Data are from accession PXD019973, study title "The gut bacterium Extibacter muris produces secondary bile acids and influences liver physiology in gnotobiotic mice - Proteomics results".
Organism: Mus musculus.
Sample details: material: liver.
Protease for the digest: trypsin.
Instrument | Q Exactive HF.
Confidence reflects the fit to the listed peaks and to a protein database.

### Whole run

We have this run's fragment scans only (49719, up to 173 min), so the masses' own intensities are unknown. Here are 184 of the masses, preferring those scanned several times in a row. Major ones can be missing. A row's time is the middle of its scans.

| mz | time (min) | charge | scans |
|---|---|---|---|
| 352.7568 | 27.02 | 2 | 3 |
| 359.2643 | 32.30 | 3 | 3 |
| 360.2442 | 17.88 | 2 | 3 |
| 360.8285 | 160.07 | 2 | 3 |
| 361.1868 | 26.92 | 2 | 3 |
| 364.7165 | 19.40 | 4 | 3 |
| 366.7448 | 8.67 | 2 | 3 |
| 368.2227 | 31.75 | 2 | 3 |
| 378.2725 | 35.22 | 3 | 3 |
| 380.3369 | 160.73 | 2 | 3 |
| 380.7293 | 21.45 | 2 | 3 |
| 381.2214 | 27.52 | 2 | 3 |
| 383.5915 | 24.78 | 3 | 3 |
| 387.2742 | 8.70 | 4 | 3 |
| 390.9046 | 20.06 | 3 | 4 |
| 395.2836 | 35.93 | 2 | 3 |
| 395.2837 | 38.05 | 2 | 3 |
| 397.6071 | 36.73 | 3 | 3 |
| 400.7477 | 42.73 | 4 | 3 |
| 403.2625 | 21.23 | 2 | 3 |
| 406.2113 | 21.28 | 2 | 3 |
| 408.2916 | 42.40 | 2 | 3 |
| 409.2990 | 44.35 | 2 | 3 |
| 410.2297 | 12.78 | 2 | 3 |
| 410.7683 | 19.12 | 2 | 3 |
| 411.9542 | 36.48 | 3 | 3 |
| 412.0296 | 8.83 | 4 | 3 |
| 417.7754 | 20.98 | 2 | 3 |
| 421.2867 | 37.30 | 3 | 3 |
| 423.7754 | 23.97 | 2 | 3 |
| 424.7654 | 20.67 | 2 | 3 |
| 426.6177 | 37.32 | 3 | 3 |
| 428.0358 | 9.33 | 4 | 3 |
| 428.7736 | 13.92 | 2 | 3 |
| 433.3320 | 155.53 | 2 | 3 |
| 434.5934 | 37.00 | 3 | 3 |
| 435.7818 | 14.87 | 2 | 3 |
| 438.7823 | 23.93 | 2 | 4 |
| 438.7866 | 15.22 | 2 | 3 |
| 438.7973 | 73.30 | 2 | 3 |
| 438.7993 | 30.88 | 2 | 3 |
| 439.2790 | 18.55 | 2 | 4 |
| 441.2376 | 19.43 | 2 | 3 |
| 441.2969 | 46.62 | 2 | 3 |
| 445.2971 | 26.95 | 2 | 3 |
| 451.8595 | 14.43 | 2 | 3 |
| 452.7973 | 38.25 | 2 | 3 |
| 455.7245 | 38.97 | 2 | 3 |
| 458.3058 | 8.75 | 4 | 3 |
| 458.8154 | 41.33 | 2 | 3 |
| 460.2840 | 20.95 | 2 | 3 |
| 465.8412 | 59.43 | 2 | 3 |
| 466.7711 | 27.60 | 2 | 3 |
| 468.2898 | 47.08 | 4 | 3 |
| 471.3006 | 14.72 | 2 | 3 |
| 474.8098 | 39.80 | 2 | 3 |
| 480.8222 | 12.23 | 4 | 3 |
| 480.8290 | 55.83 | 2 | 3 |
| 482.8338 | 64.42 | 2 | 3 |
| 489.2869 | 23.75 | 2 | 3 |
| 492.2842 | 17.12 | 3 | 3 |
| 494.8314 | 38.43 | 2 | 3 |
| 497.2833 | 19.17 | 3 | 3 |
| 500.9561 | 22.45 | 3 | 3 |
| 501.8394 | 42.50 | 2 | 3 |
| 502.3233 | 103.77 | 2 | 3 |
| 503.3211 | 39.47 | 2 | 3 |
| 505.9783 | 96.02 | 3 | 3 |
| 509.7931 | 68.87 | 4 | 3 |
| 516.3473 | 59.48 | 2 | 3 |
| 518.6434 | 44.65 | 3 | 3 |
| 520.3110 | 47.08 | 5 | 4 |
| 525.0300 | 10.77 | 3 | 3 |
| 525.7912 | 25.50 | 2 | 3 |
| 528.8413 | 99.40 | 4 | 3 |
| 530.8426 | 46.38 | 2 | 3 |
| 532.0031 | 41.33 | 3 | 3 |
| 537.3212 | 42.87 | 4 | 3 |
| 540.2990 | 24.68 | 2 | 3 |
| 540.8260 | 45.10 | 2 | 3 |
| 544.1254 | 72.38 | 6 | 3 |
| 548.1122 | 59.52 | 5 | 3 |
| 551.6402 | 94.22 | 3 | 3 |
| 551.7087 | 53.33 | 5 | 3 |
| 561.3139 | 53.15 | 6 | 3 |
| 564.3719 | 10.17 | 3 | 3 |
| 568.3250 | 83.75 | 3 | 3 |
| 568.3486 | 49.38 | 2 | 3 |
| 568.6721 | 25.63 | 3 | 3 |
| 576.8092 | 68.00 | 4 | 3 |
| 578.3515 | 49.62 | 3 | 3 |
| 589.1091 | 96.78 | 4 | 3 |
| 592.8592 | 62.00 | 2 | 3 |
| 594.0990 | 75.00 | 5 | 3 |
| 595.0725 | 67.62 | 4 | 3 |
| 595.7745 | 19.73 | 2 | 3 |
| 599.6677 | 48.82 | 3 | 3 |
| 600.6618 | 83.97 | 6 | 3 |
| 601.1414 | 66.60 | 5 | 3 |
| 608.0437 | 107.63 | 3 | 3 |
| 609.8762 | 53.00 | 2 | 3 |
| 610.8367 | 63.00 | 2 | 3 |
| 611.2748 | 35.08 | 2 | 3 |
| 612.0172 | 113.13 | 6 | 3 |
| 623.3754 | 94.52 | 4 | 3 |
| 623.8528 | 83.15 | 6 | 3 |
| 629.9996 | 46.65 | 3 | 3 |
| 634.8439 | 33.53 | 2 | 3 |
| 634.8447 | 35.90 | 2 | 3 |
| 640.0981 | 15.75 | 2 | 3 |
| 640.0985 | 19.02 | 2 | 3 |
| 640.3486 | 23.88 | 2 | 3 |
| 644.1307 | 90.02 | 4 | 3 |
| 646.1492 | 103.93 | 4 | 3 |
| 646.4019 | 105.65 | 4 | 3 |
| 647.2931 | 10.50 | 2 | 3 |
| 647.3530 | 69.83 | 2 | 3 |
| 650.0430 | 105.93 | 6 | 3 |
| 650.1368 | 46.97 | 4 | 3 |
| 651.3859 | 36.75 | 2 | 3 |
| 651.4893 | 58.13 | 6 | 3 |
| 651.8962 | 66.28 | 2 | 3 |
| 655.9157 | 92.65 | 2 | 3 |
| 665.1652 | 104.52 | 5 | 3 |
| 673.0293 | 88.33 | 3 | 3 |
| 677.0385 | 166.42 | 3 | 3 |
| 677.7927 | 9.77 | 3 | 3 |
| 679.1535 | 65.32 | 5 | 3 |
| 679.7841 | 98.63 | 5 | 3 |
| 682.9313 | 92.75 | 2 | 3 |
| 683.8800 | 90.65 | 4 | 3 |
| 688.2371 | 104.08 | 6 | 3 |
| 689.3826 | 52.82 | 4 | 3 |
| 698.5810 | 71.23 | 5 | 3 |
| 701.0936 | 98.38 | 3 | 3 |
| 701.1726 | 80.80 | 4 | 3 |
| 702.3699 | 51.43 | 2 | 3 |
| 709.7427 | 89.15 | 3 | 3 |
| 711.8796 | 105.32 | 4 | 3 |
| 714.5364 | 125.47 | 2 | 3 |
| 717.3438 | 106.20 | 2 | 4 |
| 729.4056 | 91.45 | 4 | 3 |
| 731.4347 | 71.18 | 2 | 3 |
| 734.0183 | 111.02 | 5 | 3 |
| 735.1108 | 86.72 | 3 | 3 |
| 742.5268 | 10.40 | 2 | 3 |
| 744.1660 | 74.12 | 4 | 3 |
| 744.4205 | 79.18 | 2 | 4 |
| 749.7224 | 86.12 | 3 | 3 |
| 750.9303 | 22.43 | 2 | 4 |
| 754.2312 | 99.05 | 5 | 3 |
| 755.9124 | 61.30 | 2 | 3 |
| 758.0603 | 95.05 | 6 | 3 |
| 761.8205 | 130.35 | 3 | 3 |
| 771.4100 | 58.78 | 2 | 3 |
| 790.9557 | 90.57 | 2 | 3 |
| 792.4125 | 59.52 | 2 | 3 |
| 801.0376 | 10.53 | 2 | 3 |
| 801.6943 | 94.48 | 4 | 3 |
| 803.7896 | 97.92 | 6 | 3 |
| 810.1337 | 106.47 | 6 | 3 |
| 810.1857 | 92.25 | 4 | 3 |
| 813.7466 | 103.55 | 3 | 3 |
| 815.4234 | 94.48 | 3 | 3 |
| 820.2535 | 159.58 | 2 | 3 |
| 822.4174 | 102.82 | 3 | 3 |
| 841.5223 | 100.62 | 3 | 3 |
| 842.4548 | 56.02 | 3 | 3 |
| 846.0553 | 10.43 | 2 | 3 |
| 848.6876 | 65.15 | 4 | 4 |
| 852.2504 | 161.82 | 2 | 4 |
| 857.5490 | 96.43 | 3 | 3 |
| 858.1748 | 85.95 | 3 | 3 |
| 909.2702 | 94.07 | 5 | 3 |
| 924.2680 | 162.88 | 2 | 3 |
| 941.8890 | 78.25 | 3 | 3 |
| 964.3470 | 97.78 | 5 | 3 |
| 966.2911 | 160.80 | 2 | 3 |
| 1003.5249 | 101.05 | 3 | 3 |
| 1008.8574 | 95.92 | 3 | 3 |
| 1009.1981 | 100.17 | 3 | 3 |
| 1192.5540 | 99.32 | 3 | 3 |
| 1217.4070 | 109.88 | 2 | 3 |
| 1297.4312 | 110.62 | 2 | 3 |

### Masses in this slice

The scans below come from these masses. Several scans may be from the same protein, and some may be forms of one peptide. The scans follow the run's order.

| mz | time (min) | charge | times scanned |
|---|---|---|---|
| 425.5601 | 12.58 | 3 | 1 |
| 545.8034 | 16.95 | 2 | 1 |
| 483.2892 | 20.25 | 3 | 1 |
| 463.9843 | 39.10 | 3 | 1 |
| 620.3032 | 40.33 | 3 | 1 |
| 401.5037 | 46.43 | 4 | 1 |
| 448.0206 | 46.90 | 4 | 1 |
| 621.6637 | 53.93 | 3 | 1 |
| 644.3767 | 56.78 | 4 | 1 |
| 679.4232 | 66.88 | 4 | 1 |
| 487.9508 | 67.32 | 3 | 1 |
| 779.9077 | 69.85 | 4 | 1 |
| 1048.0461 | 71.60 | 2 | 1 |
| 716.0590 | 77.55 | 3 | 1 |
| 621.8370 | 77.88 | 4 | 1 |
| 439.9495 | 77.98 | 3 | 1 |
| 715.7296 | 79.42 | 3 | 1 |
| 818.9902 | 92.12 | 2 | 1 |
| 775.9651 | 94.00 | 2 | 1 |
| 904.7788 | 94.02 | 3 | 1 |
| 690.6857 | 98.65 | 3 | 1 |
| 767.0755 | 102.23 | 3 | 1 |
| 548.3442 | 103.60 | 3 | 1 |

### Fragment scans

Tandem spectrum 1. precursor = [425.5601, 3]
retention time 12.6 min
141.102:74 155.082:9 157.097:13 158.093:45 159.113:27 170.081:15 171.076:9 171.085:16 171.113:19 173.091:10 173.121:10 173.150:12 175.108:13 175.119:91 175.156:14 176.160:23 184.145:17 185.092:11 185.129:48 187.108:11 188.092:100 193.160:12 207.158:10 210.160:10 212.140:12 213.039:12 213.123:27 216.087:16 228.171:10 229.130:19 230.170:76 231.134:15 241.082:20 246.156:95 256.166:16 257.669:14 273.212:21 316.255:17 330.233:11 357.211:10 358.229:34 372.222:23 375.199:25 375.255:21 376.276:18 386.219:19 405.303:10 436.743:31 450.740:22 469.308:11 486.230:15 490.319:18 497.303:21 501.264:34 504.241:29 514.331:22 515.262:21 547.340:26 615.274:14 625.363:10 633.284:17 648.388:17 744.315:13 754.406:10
Identified fragments: y1+ +R at 175.12; y2+ +A at 246.16; y3+ +E at 375.20; y4+ +E at 504.24; y5+ +E at 633.28; b1+ +(+229.16)-Q at 358.23; b2+ +R at 514.33; b2++ at 257.67; b4++ +QE at 386.22; b5++ +E at 450.74; b6++ +E at 515.26; y1-NH3+ at 158.09; y2-NH3+ at 229.13; y4-H2O+ at 486.23; y5-H2O+ at 615.27; y6-NH3+ at 744.32; b2-NH3+ at 497.30; b3-NH3+ at 625.36; b4-NH3+ at 754.41; a1+ at 330.23; whole tag at 230.17
Rank 1: (+229.16)-QRQEEEAR
Estimated confidence: 0.99
Other candidates: none found
Source protein: 26S proteasome non-ATPase regulatory subunit 4 (Psmd4, O35226)

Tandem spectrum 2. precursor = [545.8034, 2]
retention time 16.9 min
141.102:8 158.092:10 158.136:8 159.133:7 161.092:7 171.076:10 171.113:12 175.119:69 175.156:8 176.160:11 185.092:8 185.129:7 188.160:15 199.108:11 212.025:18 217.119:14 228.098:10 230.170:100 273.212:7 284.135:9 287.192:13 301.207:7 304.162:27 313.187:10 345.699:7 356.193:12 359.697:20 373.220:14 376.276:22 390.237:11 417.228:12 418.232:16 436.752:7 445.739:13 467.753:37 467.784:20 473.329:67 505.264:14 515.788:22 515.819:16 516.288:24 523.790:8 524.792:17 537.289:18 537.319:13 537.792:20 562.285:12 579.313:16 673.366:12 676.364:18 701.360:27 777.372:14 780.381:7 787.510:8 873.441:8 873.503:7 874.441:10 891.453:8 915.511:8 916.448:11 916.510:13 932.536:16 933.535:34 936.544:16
Identified fragments: y1+ +R at 175.12; y3+ +PT at 373.22; b1+ +(+229.16)-G at 287.19; b2+ +M at 418.23; b3+ +S at 505.26; b4+ +G at 562.29; b5++ +R at 359.70; y1-NH3+ at 158.09; y3-NH3+ at 356.19; b5-NH3+ at 701.36; a2+ at 390.24; p-NH3++ at 537.29; whole tag at 230.17; p-NH3++ M+1 at 537.79
Rank 1: (+229.16)-GMSGRPTR
Estimated confidence: 0.95
Other candidates: none found
Source protein: Cytosol aminopeptidase (Lap3, Q9CPY7)

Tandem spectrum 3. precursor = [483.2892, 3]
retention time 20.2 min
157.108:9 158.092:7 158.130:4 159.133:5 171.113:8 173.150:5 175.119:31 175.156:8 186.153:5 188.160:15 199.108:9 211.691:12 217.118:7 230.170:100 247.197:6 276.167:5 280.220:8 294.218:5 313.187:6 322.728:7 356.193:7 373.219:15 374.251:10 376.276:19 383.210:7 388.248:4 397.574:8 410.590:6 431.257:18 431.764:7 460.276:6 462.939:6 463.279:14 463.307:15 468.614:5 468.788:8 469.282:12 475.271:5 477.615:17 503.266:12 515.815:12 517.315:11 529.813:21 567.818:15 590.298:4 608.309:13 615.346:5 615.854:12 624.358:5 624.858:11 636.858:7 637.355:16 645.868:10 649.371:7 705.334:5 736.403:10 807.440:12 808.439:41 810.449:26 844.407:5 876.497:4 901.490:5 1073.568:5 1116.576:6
Identified fragments: y1+ +R at 175.12; y2+ +T at 276.17; y3+ +P at 373.22; b1++ +(+229.16)-K(+229.16) at 294.22; b2++ +G at 322.73; b3++ +M at 388.25; b4++ +S at 431.76; b5++ +G at 460.28; y1-H2O+ at 157.11; y1-NH3+ at 158.09; y3-NH3+ at 356.19; y8-NH3+ at 844.41; b6-NH3++ at 529.81; p-NH3+++ at 477.62; whole tag at 230.17
Rank 1: (+229.16)-K(+229.16)GMSGRPTR
Estimated confidence: 0.99
Other candidates: none found
Source protein: Cytosol aminopeptidase (Lap3, Q9CPY7)

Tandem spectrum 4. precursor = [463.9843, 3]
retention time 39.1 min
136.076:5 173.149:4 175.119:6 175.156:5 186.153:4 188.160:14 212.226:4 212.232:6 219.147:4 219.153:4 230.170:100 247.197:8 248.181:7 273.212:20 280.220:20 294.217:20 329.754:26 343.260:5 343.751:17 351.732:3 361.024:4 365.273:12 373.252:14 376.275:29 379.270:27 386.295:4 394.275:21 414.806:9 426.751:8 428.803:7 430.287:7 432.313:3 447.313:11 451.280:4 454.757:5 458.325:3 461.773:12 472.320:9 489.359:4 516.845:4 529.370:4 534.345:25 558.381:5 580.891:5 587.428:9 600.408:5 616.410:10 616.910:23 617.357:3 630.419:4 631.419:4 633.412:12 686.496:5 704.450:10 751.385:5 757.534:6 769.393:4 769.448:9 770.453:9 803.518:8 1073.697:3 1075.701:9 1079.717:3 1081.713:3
Identified fragments: y1+ +K(+229.16) at 376.28; y2+ +A at 447.31; y3+ +S at 534.35; y4+ +V at 633.41; y5+ +A at 704.45; y6+ +V at 803.52; b1+ +(+229.16)-K(+229.16) at 587.43; b1++ at 294.22; b2+ +V at 686.50; b2++ at 343.75; b3+ +A at 757.53; b3++ at 379.27; b4++ +V at 428.80; b5++ +S at 472.32; y2-NH3+ at 430.29; whole tag at 230.17
Rank 1: (+229.16)-K(+229.16)VAVSAK(+229.16)
Estimated confidence: 0.99
Other candidates: none found
Source protein: Cytosol aminopeptidase (Lap3, Q9CPY7)

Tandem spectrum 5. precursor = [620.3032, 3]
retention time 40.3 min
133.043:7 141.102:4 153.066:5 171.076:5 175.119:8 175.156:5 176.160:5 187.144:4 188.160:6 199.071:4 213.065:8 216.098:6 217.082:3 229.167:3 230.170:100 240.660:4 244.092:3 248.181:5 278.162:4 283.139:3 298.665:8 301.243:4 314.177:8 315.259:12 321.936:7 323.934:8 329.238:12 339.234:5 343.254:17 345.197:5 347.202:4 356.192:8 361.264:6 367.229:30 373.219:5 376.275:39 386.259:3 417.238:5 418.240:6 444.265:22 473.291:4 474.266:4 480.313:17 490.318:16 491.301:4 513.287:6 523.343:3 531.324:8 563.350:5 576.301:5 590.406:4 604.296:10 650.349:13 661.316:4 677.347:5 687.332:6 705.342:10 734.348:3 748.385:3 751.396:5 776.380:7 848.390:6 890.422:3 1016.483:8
Identified fragments: y1+ +R at 175.12; y3+ +PT at 373.22; y4+ +T at 474.27; y6+ +EM at 734.35; y7+ +N at 848.39; y9+ +PA at 1016.48; b1+ +(+229.16)-H at 367.23; b2+ +L at 480.31; b2++ at 240.66; b3++ +M(+15.99) at 314.18; y3-NH3+ at 356.19; b3-CH4SO+ at 563.35; a1+ at 339.23; whole tag at 230.17
Rank 1: (+229.16)-HLM(+15.99)ESPANEMTPTR
Estimated confidence: 0.99
Other candidates: none found
Source protein: Cytosol aminopeptidase (Lap3, Q9CPY7)

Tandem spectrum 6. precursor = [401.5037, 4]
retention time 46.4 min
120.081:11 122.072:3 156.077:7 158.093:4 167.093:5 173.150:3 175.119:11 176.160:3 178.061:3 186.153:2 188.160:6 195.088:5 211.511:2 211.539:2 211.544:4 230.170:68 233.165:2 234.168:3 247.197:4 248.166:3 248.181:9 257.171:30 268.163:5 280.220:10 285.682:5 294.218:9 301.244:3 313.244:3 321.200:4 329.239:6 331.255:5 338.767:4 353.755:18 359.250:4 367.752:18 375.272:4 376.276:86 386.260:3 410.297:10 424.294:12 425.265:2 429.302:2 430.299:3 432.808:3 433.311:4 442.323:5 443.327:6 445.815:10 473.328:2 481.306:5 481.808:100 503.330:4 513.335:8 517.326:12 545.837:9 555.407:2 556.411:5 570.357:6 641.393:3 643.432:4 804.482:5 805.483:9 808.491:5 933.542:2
Identified fragments: y1+ +K(+229.16) at 376.28; y2+ +H at 513.34; y2++ at 257.17; y3+ +G at 570.36; y3++ at 285.68; y4+ +A at 641.39; y4++ at 321.20; b1++ +(+229.16)-K(+229.16) at 294.22; b2++ +F at 367.75; b3++ +L at 424.29; b4++ +D at 481.81; b5++ +A at 517.33; b6++ +G at 545.84; y1-NH3+ at 359.25; int(GH-CO) at 167.09; int(GH) at 195.09; imm. F at 120.08; whole tag at 230.17
Rank 1: (+229.16)-K(+229.16)FLDAGHK(+229.16)
Estimated confidence: 0.99
Other candidates: none found
Source protein: Protein disulfide-isomerase A3 (Pdia3, P27773)

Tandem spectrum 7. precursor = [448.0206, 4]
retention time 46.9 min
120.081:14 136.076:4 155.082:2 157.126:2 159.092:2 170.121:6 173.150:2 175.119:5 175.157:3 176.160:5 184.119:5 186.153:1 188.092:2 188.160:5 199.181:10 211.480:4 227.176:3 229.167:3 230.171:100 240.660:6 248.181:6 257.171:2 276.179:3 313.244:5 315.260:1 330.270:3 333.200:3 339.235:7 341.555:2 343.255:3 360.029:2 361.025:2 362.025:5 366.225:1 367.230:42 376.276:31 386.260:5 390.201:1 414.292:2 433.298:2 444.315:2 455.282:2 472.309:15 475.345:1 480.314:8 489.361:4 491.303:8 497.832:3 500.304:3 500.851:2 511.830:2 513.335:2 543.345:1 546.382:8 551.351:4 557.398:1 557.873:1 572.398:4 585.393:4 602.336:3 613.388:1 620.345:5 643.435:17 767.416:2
Identified fragments: y1+ +K(+229.16) at 376.28; y2+ +D at 491.30; y3+ +E at 620.35; y4+ +F at 767.42; b1+ +(+229.16)-H at 367.23; b1++ at 184.12; b2+ +L at 480.31; b2++ at 240.66; b3+ +A at 551.35; b3++ at 276.18; b4++ +N at 333.20; b5++ +K(+229.16) at 511.83; b5+++ at 341.56; y3-H2O+ at 602.34; a1+ at 339.24; int(ANK(+229.16)) at 543.35; imm. F at 120.08; whole tag at 230.17
Rank 1: (+229.16)-HLANK(+229.16)FEDK(+229.16)
Estimated confidence: 0.99
Other candidates: none found
Source protein: Protein disulfide-isomerase A3 (Pdia3, P27773)

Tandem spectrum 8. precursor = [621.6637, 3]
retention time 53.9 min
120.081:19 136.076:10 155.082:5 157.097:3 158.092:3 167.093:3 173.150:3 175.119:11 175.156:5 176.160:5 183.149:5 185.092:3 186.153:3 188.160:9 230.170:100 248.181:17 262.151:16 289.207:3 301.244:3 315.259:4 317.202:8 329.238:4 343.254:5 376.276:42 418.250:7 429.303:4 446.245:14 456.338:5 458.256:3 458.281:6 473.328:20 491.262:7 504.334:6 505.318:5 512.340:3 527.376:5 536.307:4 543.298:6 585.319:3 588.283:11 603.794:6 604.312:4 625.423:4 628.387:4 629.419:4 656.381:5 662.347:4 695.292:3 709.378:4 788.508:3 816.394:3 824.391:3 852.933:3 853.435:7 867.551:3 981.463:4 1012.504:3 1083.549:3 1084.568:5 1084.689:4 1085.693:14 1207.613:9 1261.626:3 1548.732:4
Identified fragments: y1+ +K(+229.16) at 376.28; y4+ +GPV at 629.42; y7++ +SNE(+21.98) at 491.26; y9+ +PE at 1207.61; y9++ at 604.31; y11++ +PI at 709.38; b1+ +(+229.16)-S at 317.20; b2+ +E at 446.25; b3+ +P at 543.30; b4+ +I at 656.38; b8+ at 1083.55; a1+ at 289.21; a2+ at 418.25; a4+ at 628.39; whole tag at 230.17
Rank 1: (+229.16)-SEPIPESNEGPVK(+229.16), carrying a sodium ion in place of a proton (+21.982 Da) at an undetermined site
Estimated confidence: 0.90
Other candidates: none found
Source protein: Protein disulfide-isomerase A3 (Pdia3, P27773)

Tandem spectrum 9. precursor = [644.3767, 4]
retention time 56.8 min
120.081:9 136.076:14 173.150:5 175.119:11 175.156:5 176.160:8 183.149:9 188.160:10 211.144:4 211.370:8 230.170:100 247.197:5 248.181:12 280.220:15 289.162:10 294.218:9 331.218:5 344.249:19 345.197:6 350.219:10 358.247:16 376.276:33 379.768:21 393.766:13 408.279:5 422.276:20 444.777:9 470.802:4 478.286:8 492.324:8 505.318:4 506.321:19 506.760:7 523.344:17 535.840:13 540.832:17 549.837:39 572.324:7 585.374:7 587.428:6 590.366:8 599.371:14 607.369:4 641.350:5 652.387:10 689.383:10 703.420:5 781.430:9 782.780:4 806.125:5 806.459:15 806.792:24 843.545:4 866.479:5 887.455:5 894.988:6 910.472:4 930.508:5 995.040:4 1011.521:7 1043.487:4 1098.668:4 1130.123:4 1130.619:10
Identified fragments: y1+ +K(+229.16) at 376.28; y2+ +F at 523.34; y3+ +E at 652.39; y4+ +E at 781.43; y5+ +E at 910.47; y6+ +T at 1011.52; y9++ +PLR at 689.38; y13++ at 866.48; y14++ +G at 894.99; y15++ +A at 930.51; b1+ +(+229.16)-K(+229.16) at 587.43; b1++ at 294.22; b2++ +Q at 358.25; b3++ +A at 393.77; b4+ +G at 843.55; b4++ at 422.28; b5++ +P at 470.80; b6++ +A at 506.32; b7+ +S at 1098.67; b7++ at 549.84; b8++ +V at 599.37; b7-H2O++ at 540.83; b8-H2O++ at 590.37; imm. F at 120.08; whole tag at 230.17
Rank 1: (+229.16)-K(+229.16)QAGPASVPLRTEEEFK(+229.16)
Estimated confidence: 0.99
Other candidates: none found
Source protein: Protein disulfide-isomerase A3 (Pdia3, P27773)

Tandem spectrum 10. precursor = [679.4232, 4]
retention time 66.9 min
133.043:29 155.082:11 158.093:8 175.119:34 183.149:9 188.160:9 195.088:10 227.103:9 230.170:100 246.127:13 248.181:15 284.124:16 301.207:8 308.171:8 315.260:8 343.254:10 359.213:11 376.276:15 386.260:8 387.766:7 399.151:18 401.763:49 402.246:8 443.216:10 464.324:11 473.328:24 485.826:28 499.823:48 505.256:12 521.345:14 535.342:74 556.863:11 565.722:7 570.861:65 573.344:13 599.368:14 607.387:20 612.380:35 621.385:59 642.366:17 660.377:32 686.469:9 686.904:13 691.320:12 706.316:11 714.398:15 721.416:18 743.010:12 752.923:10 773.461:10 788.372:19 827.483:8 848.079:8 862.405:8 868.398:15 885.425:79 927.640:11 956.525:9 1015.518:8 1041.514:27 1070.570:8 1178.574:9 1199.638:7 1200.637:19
Identified fragments: y1+ +K(+229.16) at 376.28; y2+ +P at 473.33; y4+ +PK(+229.16) at 927.64; y4++ at 464.32; y6++ +SK(+229.16) at 686.47; y7++ +I at 743.01; y9++ +PI at 848.08; y9+++ at 565.72; b1+ +(+229.16)-E at 359.21; b3+ +LT at 573.34; b4+ +S at 660.38; b5+ +I at 773.46; b4-H2O+ at 642.37; imm. C(cam) at 133.04; whole tag at 230.17
Rank 1: (+229.16)-ELTSIC(+57.02)SPIISK(+229.16)PK(+229.16)PK(+229.16)
Estimated confidence: 0.90
Other candidates: none found
Source protein: Heat shock 70 kDa protein 4 (Hspa4, Q61316)

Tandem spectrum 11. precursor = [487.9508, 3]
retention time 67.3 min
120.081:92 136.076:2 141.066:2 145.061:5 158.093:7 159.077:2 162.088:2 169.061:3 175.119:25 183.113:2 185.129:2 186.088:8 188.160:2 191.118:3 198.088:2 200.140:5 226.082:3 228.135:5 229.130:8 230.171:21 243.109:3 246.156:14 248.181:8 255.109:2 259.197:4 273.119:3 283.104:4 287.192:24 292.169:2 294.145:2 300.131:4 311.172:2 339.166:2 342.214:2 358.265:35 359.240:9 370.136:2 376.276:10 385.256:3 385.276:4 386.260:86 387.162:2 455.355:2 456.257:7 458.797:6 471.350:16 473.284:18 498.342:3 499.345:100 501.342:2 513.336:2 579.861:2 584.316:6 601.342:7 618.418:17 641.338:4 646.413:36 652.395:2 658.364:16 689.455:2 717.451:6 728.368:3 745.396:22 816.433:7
Identified fragments: y1+ +R at 175.12; y2+ +A at 246.16; y3+ +L at 359.24; y4+ +N at 473.28; y5+ +Q at 601.34; y6+ +G at 658.36; y7+ +S at 745.40; y8+ +A at 816.43; b1+ +(+229.16)-G at 287.19; b2+ +V at 386.26; b3+ +L at 499.35; b4+ +F at 646.41; b5+ +A at 717.45; y1-NH3+ at 158.09; y2-NH3+ at 229.13; y3-NH3+ at 342.21; y4-NH3+ at 456.26; y5-NH3+ at 584.32; y6-NH3+ at 641.34; y7-NH3+ at 728.37; a1+ at 259.20; a2+ at 358.27; a3+ at 471.35; a4+ at 618.42; a5+ at 689.46; int(AS-H2O) at 141.07; int(SG) at 145.06; int(AS) at 159.08; int(LA) at 185.13; int(GQ) at 186.09; int(NL-CO) at 200.14; int(NL) at 228.14; int(QN) at 243.11; int(SGQ-H2O) at 255.11; int(SGQ) at 273.12; int(GQN) at 300.13; int(SGQN) at 387.16; imm. F at 120.08; whole tag at 230.17
Rank 1: (+229.16)-GVLFASGQNLAR
Estimated confidence: 0.99
Other candidates: none found
Source protein: Cytosol aminopeptidase (Lap3, Q9CPY7)

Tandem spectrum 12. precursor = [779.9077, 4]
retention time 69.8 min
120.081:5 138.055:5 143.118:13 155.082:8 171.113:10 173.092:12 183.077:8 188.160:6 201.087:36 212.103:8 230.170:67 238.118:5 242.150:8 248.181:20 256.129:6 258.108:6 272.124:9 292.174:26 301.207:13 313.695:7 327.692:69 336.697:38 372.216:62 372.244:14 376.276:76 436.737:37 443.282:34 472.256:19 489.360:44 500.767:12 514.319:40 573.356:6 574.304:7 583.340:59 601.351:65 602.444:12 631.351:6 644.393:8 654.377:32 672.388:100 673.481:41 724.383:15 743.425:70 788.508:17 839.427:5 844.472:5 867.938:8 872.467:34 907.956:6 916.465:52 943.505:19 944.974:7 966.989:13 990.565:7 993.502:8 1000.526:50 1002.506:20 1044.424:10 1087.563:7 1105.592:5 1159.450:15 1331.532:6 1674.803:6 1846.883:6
Identified fragments: y1+ +K(+229.16) at 376.28; y2+ +L at 489.36; y3+ +L at 602.44; y4+ +A at 673.48; y5+ +D at 788.51; y7+ +SD at 990.57; y8+ +D at 1105.59; y9++ +R at 631.35; y11++ +GE at 724.38; y13++ +TE at 839.43; y14++ +G at 867.94; y15++ +P at 916.47; y16++ +T at 966.99; y17++ +A at 1002.51; y19++ +GI at 1087.56; b1+ +(+229.16)-A at 301.21; b2+ +A at 372.24; b3+ +A at 443.28; b4+ +A at 514.32; b5+ +S at 601.35; b6+ +A at 672.39; b7+ +A at 743.43; b8+ +E at 872.47; b9+ +A at 943.51; b10+ +G at 1000.53; y15-NH3++ at 907.96; y17-H2O++ at 993.50; b5-H2O+ at 583.34; b6-H2O+ at 654.38; a5+ at 573.36; a6+ at 644.39; a8+ at 844.47; int(GI-CO) at 143.12; int(PG) at 155.08; int(GI) at 171.11; int(AT) at 173.09; int(AE-H2O) at 183.08; int(AE) at 201.09; int(TPG-H2O) at 238.12; int(AGI) at 242.15; int(TPG) at 256.13; int(EAG) at 258.11; int(AAE) at 272.12; whole tag at 230.17
Rank 1: (+229.16)-AAAASAAEAGIATPGTEGERDSDDALLK(+229.16)
Estimated confidence: 0.99
Other candidates: none found
Source protein: a variant or close relative of 26S proteasome non-ATPase regulatory subunit 4 (Psmd4, O35226)

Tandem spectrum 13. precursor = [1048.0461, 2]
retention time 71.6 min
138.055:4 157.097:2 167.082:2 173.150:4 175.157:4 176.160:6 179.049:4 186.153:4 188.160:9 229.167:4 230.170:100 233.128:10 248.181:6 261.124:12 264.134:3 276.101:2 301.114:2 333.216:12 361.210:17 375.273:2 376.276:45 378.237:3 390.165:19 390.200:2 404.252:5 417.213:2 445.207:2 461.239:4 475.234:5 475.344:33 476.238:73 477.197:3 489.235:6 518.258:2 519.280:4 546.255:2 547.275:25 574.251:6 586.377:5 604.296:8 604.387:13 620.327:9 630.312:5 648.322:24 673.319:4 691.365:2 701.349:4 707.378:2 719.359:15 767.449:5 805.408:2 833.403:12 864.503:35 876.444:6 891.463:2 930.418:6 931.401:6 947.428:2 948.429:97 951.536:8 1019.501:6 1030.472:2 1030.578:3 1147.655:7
Identified fragments: y1+ +K(+229.16) at 376.28; y2+ +V at 475.34; y3+ +E at 604.39; y4+ +Y at 767.45; y5+ +P at 864.50; y6+ +S at 951.54; y8+ +VP at 1147.66; b1+ +(+229.16)-M at 361.21; b2+ +D at 476.24; b3+ +A at 547.28; b4+ +T at 648.32; b5+ +A at 719.36; b6+ +N at 833.40; b7+ +D at 948.43; y3-H2O+ at 586.38; y7-H2O+ at 1030.58; b4-H2O+ at 630.31; b5-H2O+ at 701.35; b7-H2O+ at 930.42; b7-NH3+ at 931.40; b8-NH3+ at 1030.47; a1+ at 333.22; a3+ at 519.28; a4+ at 620.33; a5+ at 691.37; a6+ at 805.41; int(PY-CO) at 233.13; int(PY) at 261.12; int(AND) at 301.11; int(PYE) at 390.17; int(PSPY) at 445.21; int(SPYE) at 477.20; int(PYEV) at 489.24; int(PSPYE) at 574.25; int(PSPYEV) at 673.32; whole tag at 230.17
Rank 1: (+229.16)-MDATANDVPSPYEVK(+229.16)
Estimated confidence: 0.99
Other candidates: none found
Source protein: Protein disulfide-isomerase A3 (Pdia3, P27773)

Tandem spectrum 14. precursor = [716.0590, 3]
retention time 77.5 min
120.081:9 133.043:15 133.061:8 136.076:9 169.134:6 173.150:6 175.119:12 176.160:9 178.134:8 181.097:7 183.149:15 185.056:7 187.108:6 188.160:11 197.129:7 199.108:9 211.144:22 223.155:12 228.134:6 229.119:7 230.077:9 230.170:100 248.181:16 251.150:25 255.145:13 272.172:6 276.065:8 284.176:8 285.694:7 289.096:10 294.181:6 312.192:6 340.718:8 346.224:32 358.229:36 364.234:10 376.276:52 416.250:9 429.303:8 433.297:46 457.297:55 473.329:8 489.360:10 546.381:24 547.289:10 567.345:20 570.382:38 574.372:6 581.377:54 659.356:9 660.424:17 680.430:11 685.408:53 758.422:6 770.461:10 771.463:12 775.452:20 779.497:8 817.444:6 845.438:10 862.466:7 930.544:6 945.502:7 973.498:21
Identified fragments: y1+ +K(+229.16) at 376.28; y2+ +G at 433.30; y3+ +L at 546.38; y4+ +N at 660.42; y5+ +N(+0.98) at 775.45; b1+ +(+229.16)-Q at 358.23; b2+ +V at 457.30; b3+ +I at 570.38; b4+ +D at 685.41; b5+ +C(+57.02) at 845.44; b6+ +Q at 973.50; y5-NH3+ at 758.42; a2+ at 429.30; a5+ at 817.44; a6+ at 945.50; imm. C(cam) at 133.04; whole tag at 230.17
Rank 1: (+229.16)-QVIDC(+57.02)QLADVN(+0.98)NLGK(+229.16)
Estimated confidence: 0.95
Other candidates: none found
Source protein: Cytosol aminopeptidase (Lap3, Q9CPY7)

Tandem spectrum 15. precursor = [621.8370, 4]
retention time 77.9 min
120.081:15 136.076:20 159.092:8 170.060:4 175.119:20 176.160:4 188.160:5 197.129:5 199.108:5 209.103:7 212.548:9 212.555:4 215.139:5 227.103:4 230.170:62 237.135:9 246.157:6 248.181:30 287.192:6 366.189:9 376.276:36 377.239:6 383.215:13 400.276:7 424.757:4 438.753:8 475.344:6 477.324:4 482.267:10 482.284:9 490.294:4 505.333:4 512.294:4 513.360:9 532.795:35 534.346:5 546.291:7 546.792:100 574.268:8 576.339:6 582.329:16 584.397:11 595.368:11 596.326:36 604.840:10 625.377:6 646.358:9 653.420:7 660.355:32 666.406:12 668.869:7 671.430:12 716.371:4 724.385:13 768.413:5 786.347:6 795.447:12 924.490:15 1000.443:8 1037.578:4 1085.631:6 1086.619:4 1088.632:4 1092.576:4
Identified fragments: y1+ +R at 175.12; y2+ +A at 246.16; y3+ +H at 383.22; y4+ +V at 482.28; y5+ +L at 595.37; y6+ +A at 666.41; y7+ +E at 795.45; y8+ +E at 924.49; y9+ +L at 1037.58; b3++ +(+229.16)-K(+229.16)C(+57.02)E at 438.75; b4++ +S at 482.27; b5+ +E at 1092.58; b5++ at 546.79; b6++ +V at 596.33; b7++ +Q at 660.36; b8++ +Q at 724.39; y3-NH3+ at 366.19; int(HA) at 209.10; int(VH) at 237.14; whole tag at 230.17
Rank 1: (+229.16)-K(+229.16)C(+57.02)ESEVQQLEEALVHAR
Estimated confidence: 0.99
Other candidates: none found
Source protein: Cingulin-like protein 1 (Cgnl1, Q6AW69)

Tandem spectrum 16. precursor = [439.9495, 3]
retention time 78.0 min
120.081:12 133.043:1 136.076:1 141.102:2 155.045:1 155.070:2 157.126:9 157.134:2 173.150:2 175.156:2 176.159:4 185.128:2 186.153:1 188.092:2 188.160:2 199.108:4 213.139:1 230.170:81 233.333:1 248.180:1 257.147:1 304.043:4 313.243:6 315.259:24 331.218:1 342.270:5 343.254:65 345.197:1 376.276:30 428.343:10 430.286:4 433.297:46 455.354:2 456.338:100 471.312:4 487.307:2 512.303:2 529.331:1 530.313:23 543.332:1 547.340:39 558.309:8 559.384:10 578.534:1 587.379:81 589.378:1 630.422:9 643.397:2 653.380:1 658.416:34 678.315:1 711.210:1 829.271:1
Identified fragments: y1+ +K(+229.16) at 376.28; y2+ +G at 433.30; y3+ +N at 547.34; b1+ +(+229.16)-I at 343.25; b2+ +L at 456.34; b3+ +M at 587.38; b4+ +A at 658.42; y3-H2O+ at 529.33; y3-NH3+ at 530.31; y4-NH3+ at 643.40; a1+ at 315.26; a2+ at 428.34; a3+ at 559.38; a4+ at 630.42; int(AI-CO) at 157.13; int(AI) at 185.13; whole tag at 230.17
Rank 1: (+229.16)-ILMAINGK(+229.16)
Estimated confidence: 0.99
Other candidates: none found
Source protein: Membrane-associated progesterone receptor component 1 (Pgrmc1, O55022)

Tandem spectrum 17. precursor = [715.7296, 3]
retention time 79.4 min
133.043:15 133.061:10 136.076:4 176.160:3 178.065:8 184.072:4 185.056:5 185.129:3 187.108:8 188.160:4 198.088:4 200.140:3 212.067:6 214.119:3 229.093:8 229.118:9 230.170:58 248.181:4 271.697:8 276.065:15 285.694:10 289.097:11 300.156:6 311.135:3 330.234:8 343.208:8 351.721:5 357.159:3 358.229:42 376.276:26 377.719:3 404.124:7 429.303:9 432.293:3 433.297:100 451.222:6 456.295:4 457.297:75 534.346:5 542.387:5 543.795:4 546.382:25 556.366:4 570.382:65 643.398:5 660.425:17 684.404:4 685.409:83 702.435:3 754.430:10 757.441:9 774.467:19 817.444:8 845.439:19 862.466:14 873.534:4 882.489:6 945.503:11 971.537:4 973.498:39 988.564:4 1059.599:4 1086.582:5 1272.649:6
Against scan 14, this peptide measures about 0.99 Da lighter. Recurring here: scan 14's b3+, b4+, b5+, b6+, y1+, y2+, y3+ and y4+. Moved by the same mass: that scan's y5+ to 774.47.
Identified fragments: y1+ +K(+229.16) at 376.28; y2+ +G at 433.30; y3+ +L at 546.38; y4+ +N at 660.43; y5+ +N at 774.47; y6+ +V at 873.53; y7+ +D at 988.56; y8+ +A at 1059.60; b1+ +(+229.16)-Q at 358.23; b2+ +V at 457.30; b3+ +I at 570.38; b4+ +D at 685.41; b5+ +C(+57.02) at 845.44; b6+ +Q at 973.50; b7+ +L at 1086.58; b9+ +AD at 1272.65; y4-NH3+ at 643.40; y5-NH3+ at 757.44; y7-NH3+ at 971.54; a1+ at 330.23; a2+ at 429.30; a3+ at 542.39; a5+ at 817.44; a6+ at 945.50; int(LA) at 185.13; int(VN) at 214.12; int(NN) at 229.09; int(ID) at 229.12; int(DC(+57.02)) at 276.07; int(C(+57.02)Q) at 289.10; int(LAD) at 300.16; int(DC(+57.02)Q) at 404.12; imm. C(cam) at 133.04; whole tag at 230.17
Rank 1: (+229.16)-QVIDC(+57.02)QLADVNNLGK(+229.16)
Estimated confidence: 0.99
Other candidates: none found
Source protein: Cytosol aminopeptidase (Lap3, Q9CPY7)

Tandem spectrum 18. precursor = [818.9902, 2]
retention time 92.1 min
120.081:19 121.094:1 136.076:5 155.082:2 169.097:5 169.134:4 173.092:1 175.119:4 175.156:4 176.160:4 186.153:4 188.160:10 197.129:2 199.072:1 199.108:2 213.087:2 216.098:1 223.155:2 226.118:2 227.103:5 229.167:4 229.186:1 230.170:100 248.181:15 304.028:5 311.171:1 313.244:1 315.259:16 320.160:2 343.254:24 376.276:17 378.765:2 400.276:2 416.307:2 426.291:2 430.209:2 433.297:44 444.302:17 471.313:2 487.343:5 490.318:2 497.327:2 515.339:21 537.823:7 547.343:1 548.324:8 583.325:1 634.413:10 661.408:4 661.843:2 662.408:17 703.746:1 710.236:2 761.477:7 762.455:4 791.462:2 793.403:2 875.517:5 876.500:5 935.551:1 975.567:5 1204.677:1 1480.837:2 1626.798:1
Identified fragments: y1+ +K(+229.16) at 376.28; y2+ +G at 433.30; y3+ +N(+0.98) at 548.32; y4+ +L at 661.41; y5+ +T at 762.46; y6+ +N at 876.50; y7+ +V at 975.57; b1+ +(+229.16)-L at 343.25; b2+ +T at 444.30; b3+ +A at 515.34; b4+ +F at 662.41; b5+ +V at 761.48; b6+ +N at 875.52; b9+ +TLN(+0.98) at 1204.68; b2-H2O+ at 426.29; b3-H2O+ at 497.33; a1+ at 315.26; a2+ at 416.31; a3+ at 487.34; a4+ at 634.41; int(TA-H2O) at 155.08; int(TA) at 173.09; int(NT) at 216.10; int(TAF) at 320.16; imm. F at 120.08; whole tag at 230.17
Rank 1: (+229.16)-LTAFVNTLN(+0.98)GK(+229.16)
Estimated confidence: 0.99
Other candidates: none found
Source protein: 26S proteasome non-ATPase regulatory subunit 4 (Psmd4, O35226)

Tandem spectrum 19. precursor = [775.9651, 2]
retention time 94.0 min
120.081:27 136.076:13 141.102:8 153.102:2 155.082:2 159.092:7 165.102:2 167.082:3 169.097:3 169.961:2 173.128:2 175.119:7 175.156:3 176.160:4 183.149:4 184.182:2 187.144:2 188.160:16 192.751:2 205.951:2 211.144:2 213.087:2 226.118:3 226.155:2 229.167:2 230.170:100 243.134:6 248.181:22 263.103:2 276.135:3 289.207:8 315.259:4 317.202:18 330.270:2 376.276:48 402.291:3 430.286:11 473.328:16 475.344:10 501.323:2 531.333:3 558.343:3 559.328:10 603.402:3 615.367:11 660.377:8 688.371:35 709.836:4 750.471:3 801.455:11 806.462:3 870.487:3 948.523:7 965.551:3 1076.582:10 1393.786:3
Identified fragments: y1+ +K(+229.16) at 376.28; y2+ +V at 475.34; y3+ +Q at 603.40; y4+ +F at 750.47; b1+ +(+229.16)-S at 317.20; b2+ +L at 430.29; b3+ +E at 559.33; b4+ +E at 688.37; b5+ +L at 801.46; b6+ +F at 948.52; b7+ +Q at 1076.58; a1+ at 289.21; a2+ at 402.29; a3+ at 531.33; a4+ at 660.38; int(LE) at 243.13; int(FQ) at 276.14; imm. F at 120.08; whole tag at 230.17
Rank 1: (+229.16)-SLEELFQVK(+229.16)
Estimated confidence: 0.99
Other candidates: none found
Source protein: Cingulin-like protein 1 (Cgnl1, Q6AW69)

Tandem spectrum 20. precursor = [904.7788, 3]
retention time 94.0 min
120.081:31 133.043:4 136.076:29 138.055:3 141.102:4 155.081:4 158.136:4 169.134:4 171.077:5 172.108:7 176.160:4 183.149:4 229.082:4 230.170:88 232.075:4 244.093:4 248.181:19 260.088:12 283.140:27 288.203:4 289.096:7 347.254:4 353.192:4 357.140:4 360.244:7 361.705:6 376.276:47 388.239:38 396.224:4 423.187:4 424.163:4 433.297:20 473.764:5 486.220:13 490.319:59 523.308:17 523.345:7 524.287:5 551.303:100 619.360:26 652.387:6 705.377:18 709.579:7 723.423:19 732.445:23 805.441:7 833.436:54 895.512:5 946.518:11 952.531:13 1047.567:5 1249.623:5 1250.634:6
Identified fragments: -
Rank 1: not identified

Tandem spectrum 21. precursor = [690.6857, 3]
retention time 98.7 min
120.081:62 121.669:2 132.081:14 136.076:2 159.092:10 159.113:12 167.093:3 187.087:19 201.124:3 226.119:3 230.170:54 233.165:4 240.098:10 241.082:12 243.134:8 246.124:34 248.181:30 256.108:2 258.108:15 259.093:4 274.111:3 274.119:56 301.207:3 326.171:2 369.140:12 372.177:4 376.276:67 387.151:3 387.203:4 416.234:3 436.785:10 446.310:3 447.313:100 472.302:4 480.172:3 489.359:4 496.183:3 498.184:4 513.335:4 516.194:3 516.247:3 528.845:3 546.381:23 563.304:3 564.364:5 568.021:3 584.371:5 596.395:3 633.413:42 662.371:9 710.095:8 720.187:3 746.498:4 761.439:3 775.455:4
Identified fragments: y1+ +K(+229.16) at 376.28; y2+ +A at 447.31; y3+ +V at 546.38; y4+ +S at 633.41; y5+ +L at 746.50; b2+ +SW at 274.12; b3+ +I at 387.20; b4+ +E at 516.25; b2-H2O+ at 256.11; a2+ at 246.12; int(LS) at 201.12; int(EQ-H2O) at 240.10; int(EE-H2O) at 241.08; int(IE) at 243.13; int(EQ) at 258.11; int(EE) at 259.09; int(EEQ-H2O) at 369.14; int(IEE) at 372.18; int(EEQ) at 387.15; int(EEQE) at 516.19; imm. F at 120.08; imm. W at 159.09; whole tag at 230.17
Rank 1: SWIEEQEMGSFLSVAK(+229.16)
Estimated confidence: 0.99
Other candidates: none found
Source protein: Cytosol aminopeptidase (Lap3, Q9CPY7)

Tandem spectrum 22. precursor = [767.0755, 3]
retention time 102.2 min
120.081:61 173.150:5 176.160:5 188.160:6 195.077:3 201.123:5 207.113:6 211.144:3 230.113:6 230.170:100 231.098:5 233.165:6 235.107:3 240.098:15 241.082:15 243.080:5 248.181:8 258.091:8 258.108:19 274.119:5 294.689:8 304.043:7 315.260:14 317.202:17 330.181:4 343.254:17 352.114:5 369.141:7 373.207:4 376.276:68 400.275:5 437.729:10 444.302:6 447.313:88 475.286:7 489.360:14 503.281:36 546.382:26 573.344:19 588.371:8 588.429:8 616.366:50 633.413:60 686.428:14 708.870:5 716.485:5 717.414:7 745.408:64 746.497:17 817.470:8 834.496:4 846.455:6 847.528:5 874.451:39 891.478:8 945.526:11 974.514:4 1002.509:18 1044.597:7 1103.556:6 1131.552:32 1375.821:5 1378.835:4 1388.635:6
Compared with scan 21, this peptide measures about 229.17 Da heavier. The peaks in common include that scan's y1+, y2+, y3+, y4+ and y5+. Moved by the same mass: that scan's b2+ to 503.28, b3+ to 616.37, b4+ to 745.41.
Identified fragments: y1+ +K(+229.16) at 376.28; y2+ +A at 447.31; y3+ +V at 546.38; y4+ +S at 633.41; y5+ +L at 746.50; b1+ +(+229.16)-S at 317.20; b2+ +W at 503.28; b3+ +I at 616.37; b4+ +E at 745.41; b5+ +E at 874.45; b6+ +Q at 1002.51; b7+ +E at 1131.55; b10-H2O+ at 1388.64; a2+ at 475.29; a3+ at 588.37; a4+ at 717.41; a5+ at 846.46; a6+ at 974.51; a7+ at 1103.56; int(LS) at 201.12; int(SF-CO) at 207.11; int(EQ-CO) at 230.11; int(SF) at 235.11; int(EQ-H2O) at 240.10; int(EQ) at 258.11; imm. F at 120.08; whole tag at 230.17
Rank 1: (+229.16)-SWIEEQEMGSFLSVAK(+229.16)
Estimated confidence: 0.99
Other candidates: none found
Source protein: Cytosol aminopeptidase (Lap3, Q9CPY7)
Probably mixed in: (+229.16)-ITELMQVLK(+229.16)/2 at m/z 766.98, with b2+ at 444.30; y2+ at 489.36; b3+ at 573.34; y3+ at 588.43; b4+ at 686.43; y4+ at 716.49; b5+ at 817.47; y5+ at 847.53; b6+ at 945.53; b7+ at 1044.60

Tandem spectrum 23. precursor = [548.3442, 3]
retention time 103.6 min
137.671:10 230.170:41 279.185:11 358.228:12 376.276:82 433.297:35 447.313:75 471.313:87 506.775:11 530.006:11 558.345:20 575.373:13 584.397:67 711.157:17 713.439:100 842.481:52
Identified fragments: y1+ +K(+229.16) at 376.28; y2+ +A at 447.31; y3+ +Q at 575.37; b2+ +(+229.16)-GA at 358.23; b3+ +L at 471.31; b4+ +I at 584.40; b5+ +E at 713.44; b6+ +E at 842.48; y3-NH3+ at 558.35; whole tag at 230.17
Rank 1: (+229.16)-GALIEELLQAK(+229.16)
Estimated confidence: 0.99
Other candidates: none found
Source protein: Cingulin-like protein 1 (Cgnl1, Q6AW69)

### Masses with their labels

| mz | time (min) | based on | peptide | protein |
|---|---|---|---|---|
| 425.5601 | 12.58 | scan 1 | (+229.16)-QRQEEEAR | Psmd4 |
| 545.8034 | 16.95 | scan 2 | (+229.16)-GMSGRPTR | Lap3 |
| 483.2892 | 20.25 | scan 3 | (+229.16)-K(+229.16)GMSGRPTR | Lap3 |
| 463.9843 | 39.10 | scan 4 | (+229.16)-K(+229.16)VAVSAK(+229.16) | Lap3 |
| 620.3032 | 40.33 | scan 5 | (+229.16)-HLM(+15.99)ESPANEMTPTR | Lap3 |
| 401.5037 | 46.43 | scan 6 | (+229.16)-K(+229.16)FLDAGHK(+229.16) | Pdia3 |
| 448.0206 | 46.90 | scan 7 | (+229.16)-HLANK(+229.16)FEDK(+229.16) | Pdia3 |
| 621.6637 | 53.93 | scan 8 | (+229.16)-SEPIPESNEGPVK(+229.16) plus a sodium ion in place of a proton (+21.982 Da), site not determined | Pdia3 |
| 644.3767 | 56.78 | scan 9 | (+229.16)-K(+229.16)QAGPASVPLRTEEEFK(+229.16) | Pdia3 |
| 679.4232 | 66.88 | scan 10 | (+229.16)-ELTSIC(+57.02)SPIISK(+229.16)PK(+229.16)PK(+229.16) | Hspa4 |
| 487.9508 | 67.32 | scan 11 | (+229.16)-GVLFASGQNLAR | Lap3 |
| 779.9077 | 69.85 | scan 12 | (+229.16)-AAAASAAEAGIATPGTEGERDSDDALLK(+229.16) | a variant or close relative of Psmd4 |
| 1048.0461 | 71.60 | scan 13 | (+229.16)-MDATANDVPSPYEVK(+229.16) | Pdia3 |
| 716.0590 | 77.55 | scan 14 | (+229.16)-QVIDC(+57.02)QLADVN(+0.98)NLGK(+229.16) | Lap3 |
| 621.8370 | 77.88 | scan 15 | (+229.16)-K(+229.16)C(+57.02)ESEVQQLEEALVHAR | Cgnl1 |
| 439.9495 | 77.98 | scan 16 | (+229.16)-ILMAINGK(+229.16) | Pgrmc1 |
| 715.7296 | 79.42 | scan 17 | (+229.16)-QVIDC(+57.02)QLADVNNLGK(+229.16) | Lap3 |
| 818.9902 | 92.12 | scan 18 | (+229.16)-LTAFVNTLN(+0.98)GK(+229.16) | Psmd4 |
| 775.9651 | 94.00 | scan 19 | (+229.16)-SLEELFQVK(+229.16) | Cgnl1 |
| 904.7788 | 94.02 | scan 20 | not assigned | - |
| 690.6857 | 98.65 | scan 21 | SWIEEQEMGSFLSVAK(+229.16) | Lap3 |
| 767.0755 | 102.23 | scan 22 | (+229.16)-SWIEEQEMGSFLSVAK(+229.16) | Lap3 |
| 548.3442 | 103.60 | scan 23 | (+229.16)-GALIEELLQAK(+229.16) | Cgnl1 |

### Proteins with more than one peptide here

- Scans 1, 12 and 18: 3 peptides of 26S proteasome non-ATPase regulatory subunit 4 (Psmd4, O35226) or of its close relatives.
- Scans 2, 3, 4, 5, 11, 14, 17, 21 and 22: 7 peptides of Cytosol aminopeptidase (Lap3, Q9CPY7). These scans cover residues 170-176, 189-214, 238-253, 441-455 and 497-505 of its 519 residues.
- Scans 6, 7, 8, 9 and 13: 5 peptides of Protein disulfide-isomerase A3 (Pdia3, P27773). These scans cover residues 130-146, 210-218, 289-296, 367-379 and 434-448 of its 505 residues.
- Scans 15, 19 and 23: 3 peptides of Cingulin-like protein 1 (Cgnl1, Q6AW69). These scans cover residues 678-686, 722-732 and 864-880 of its 1297 residues.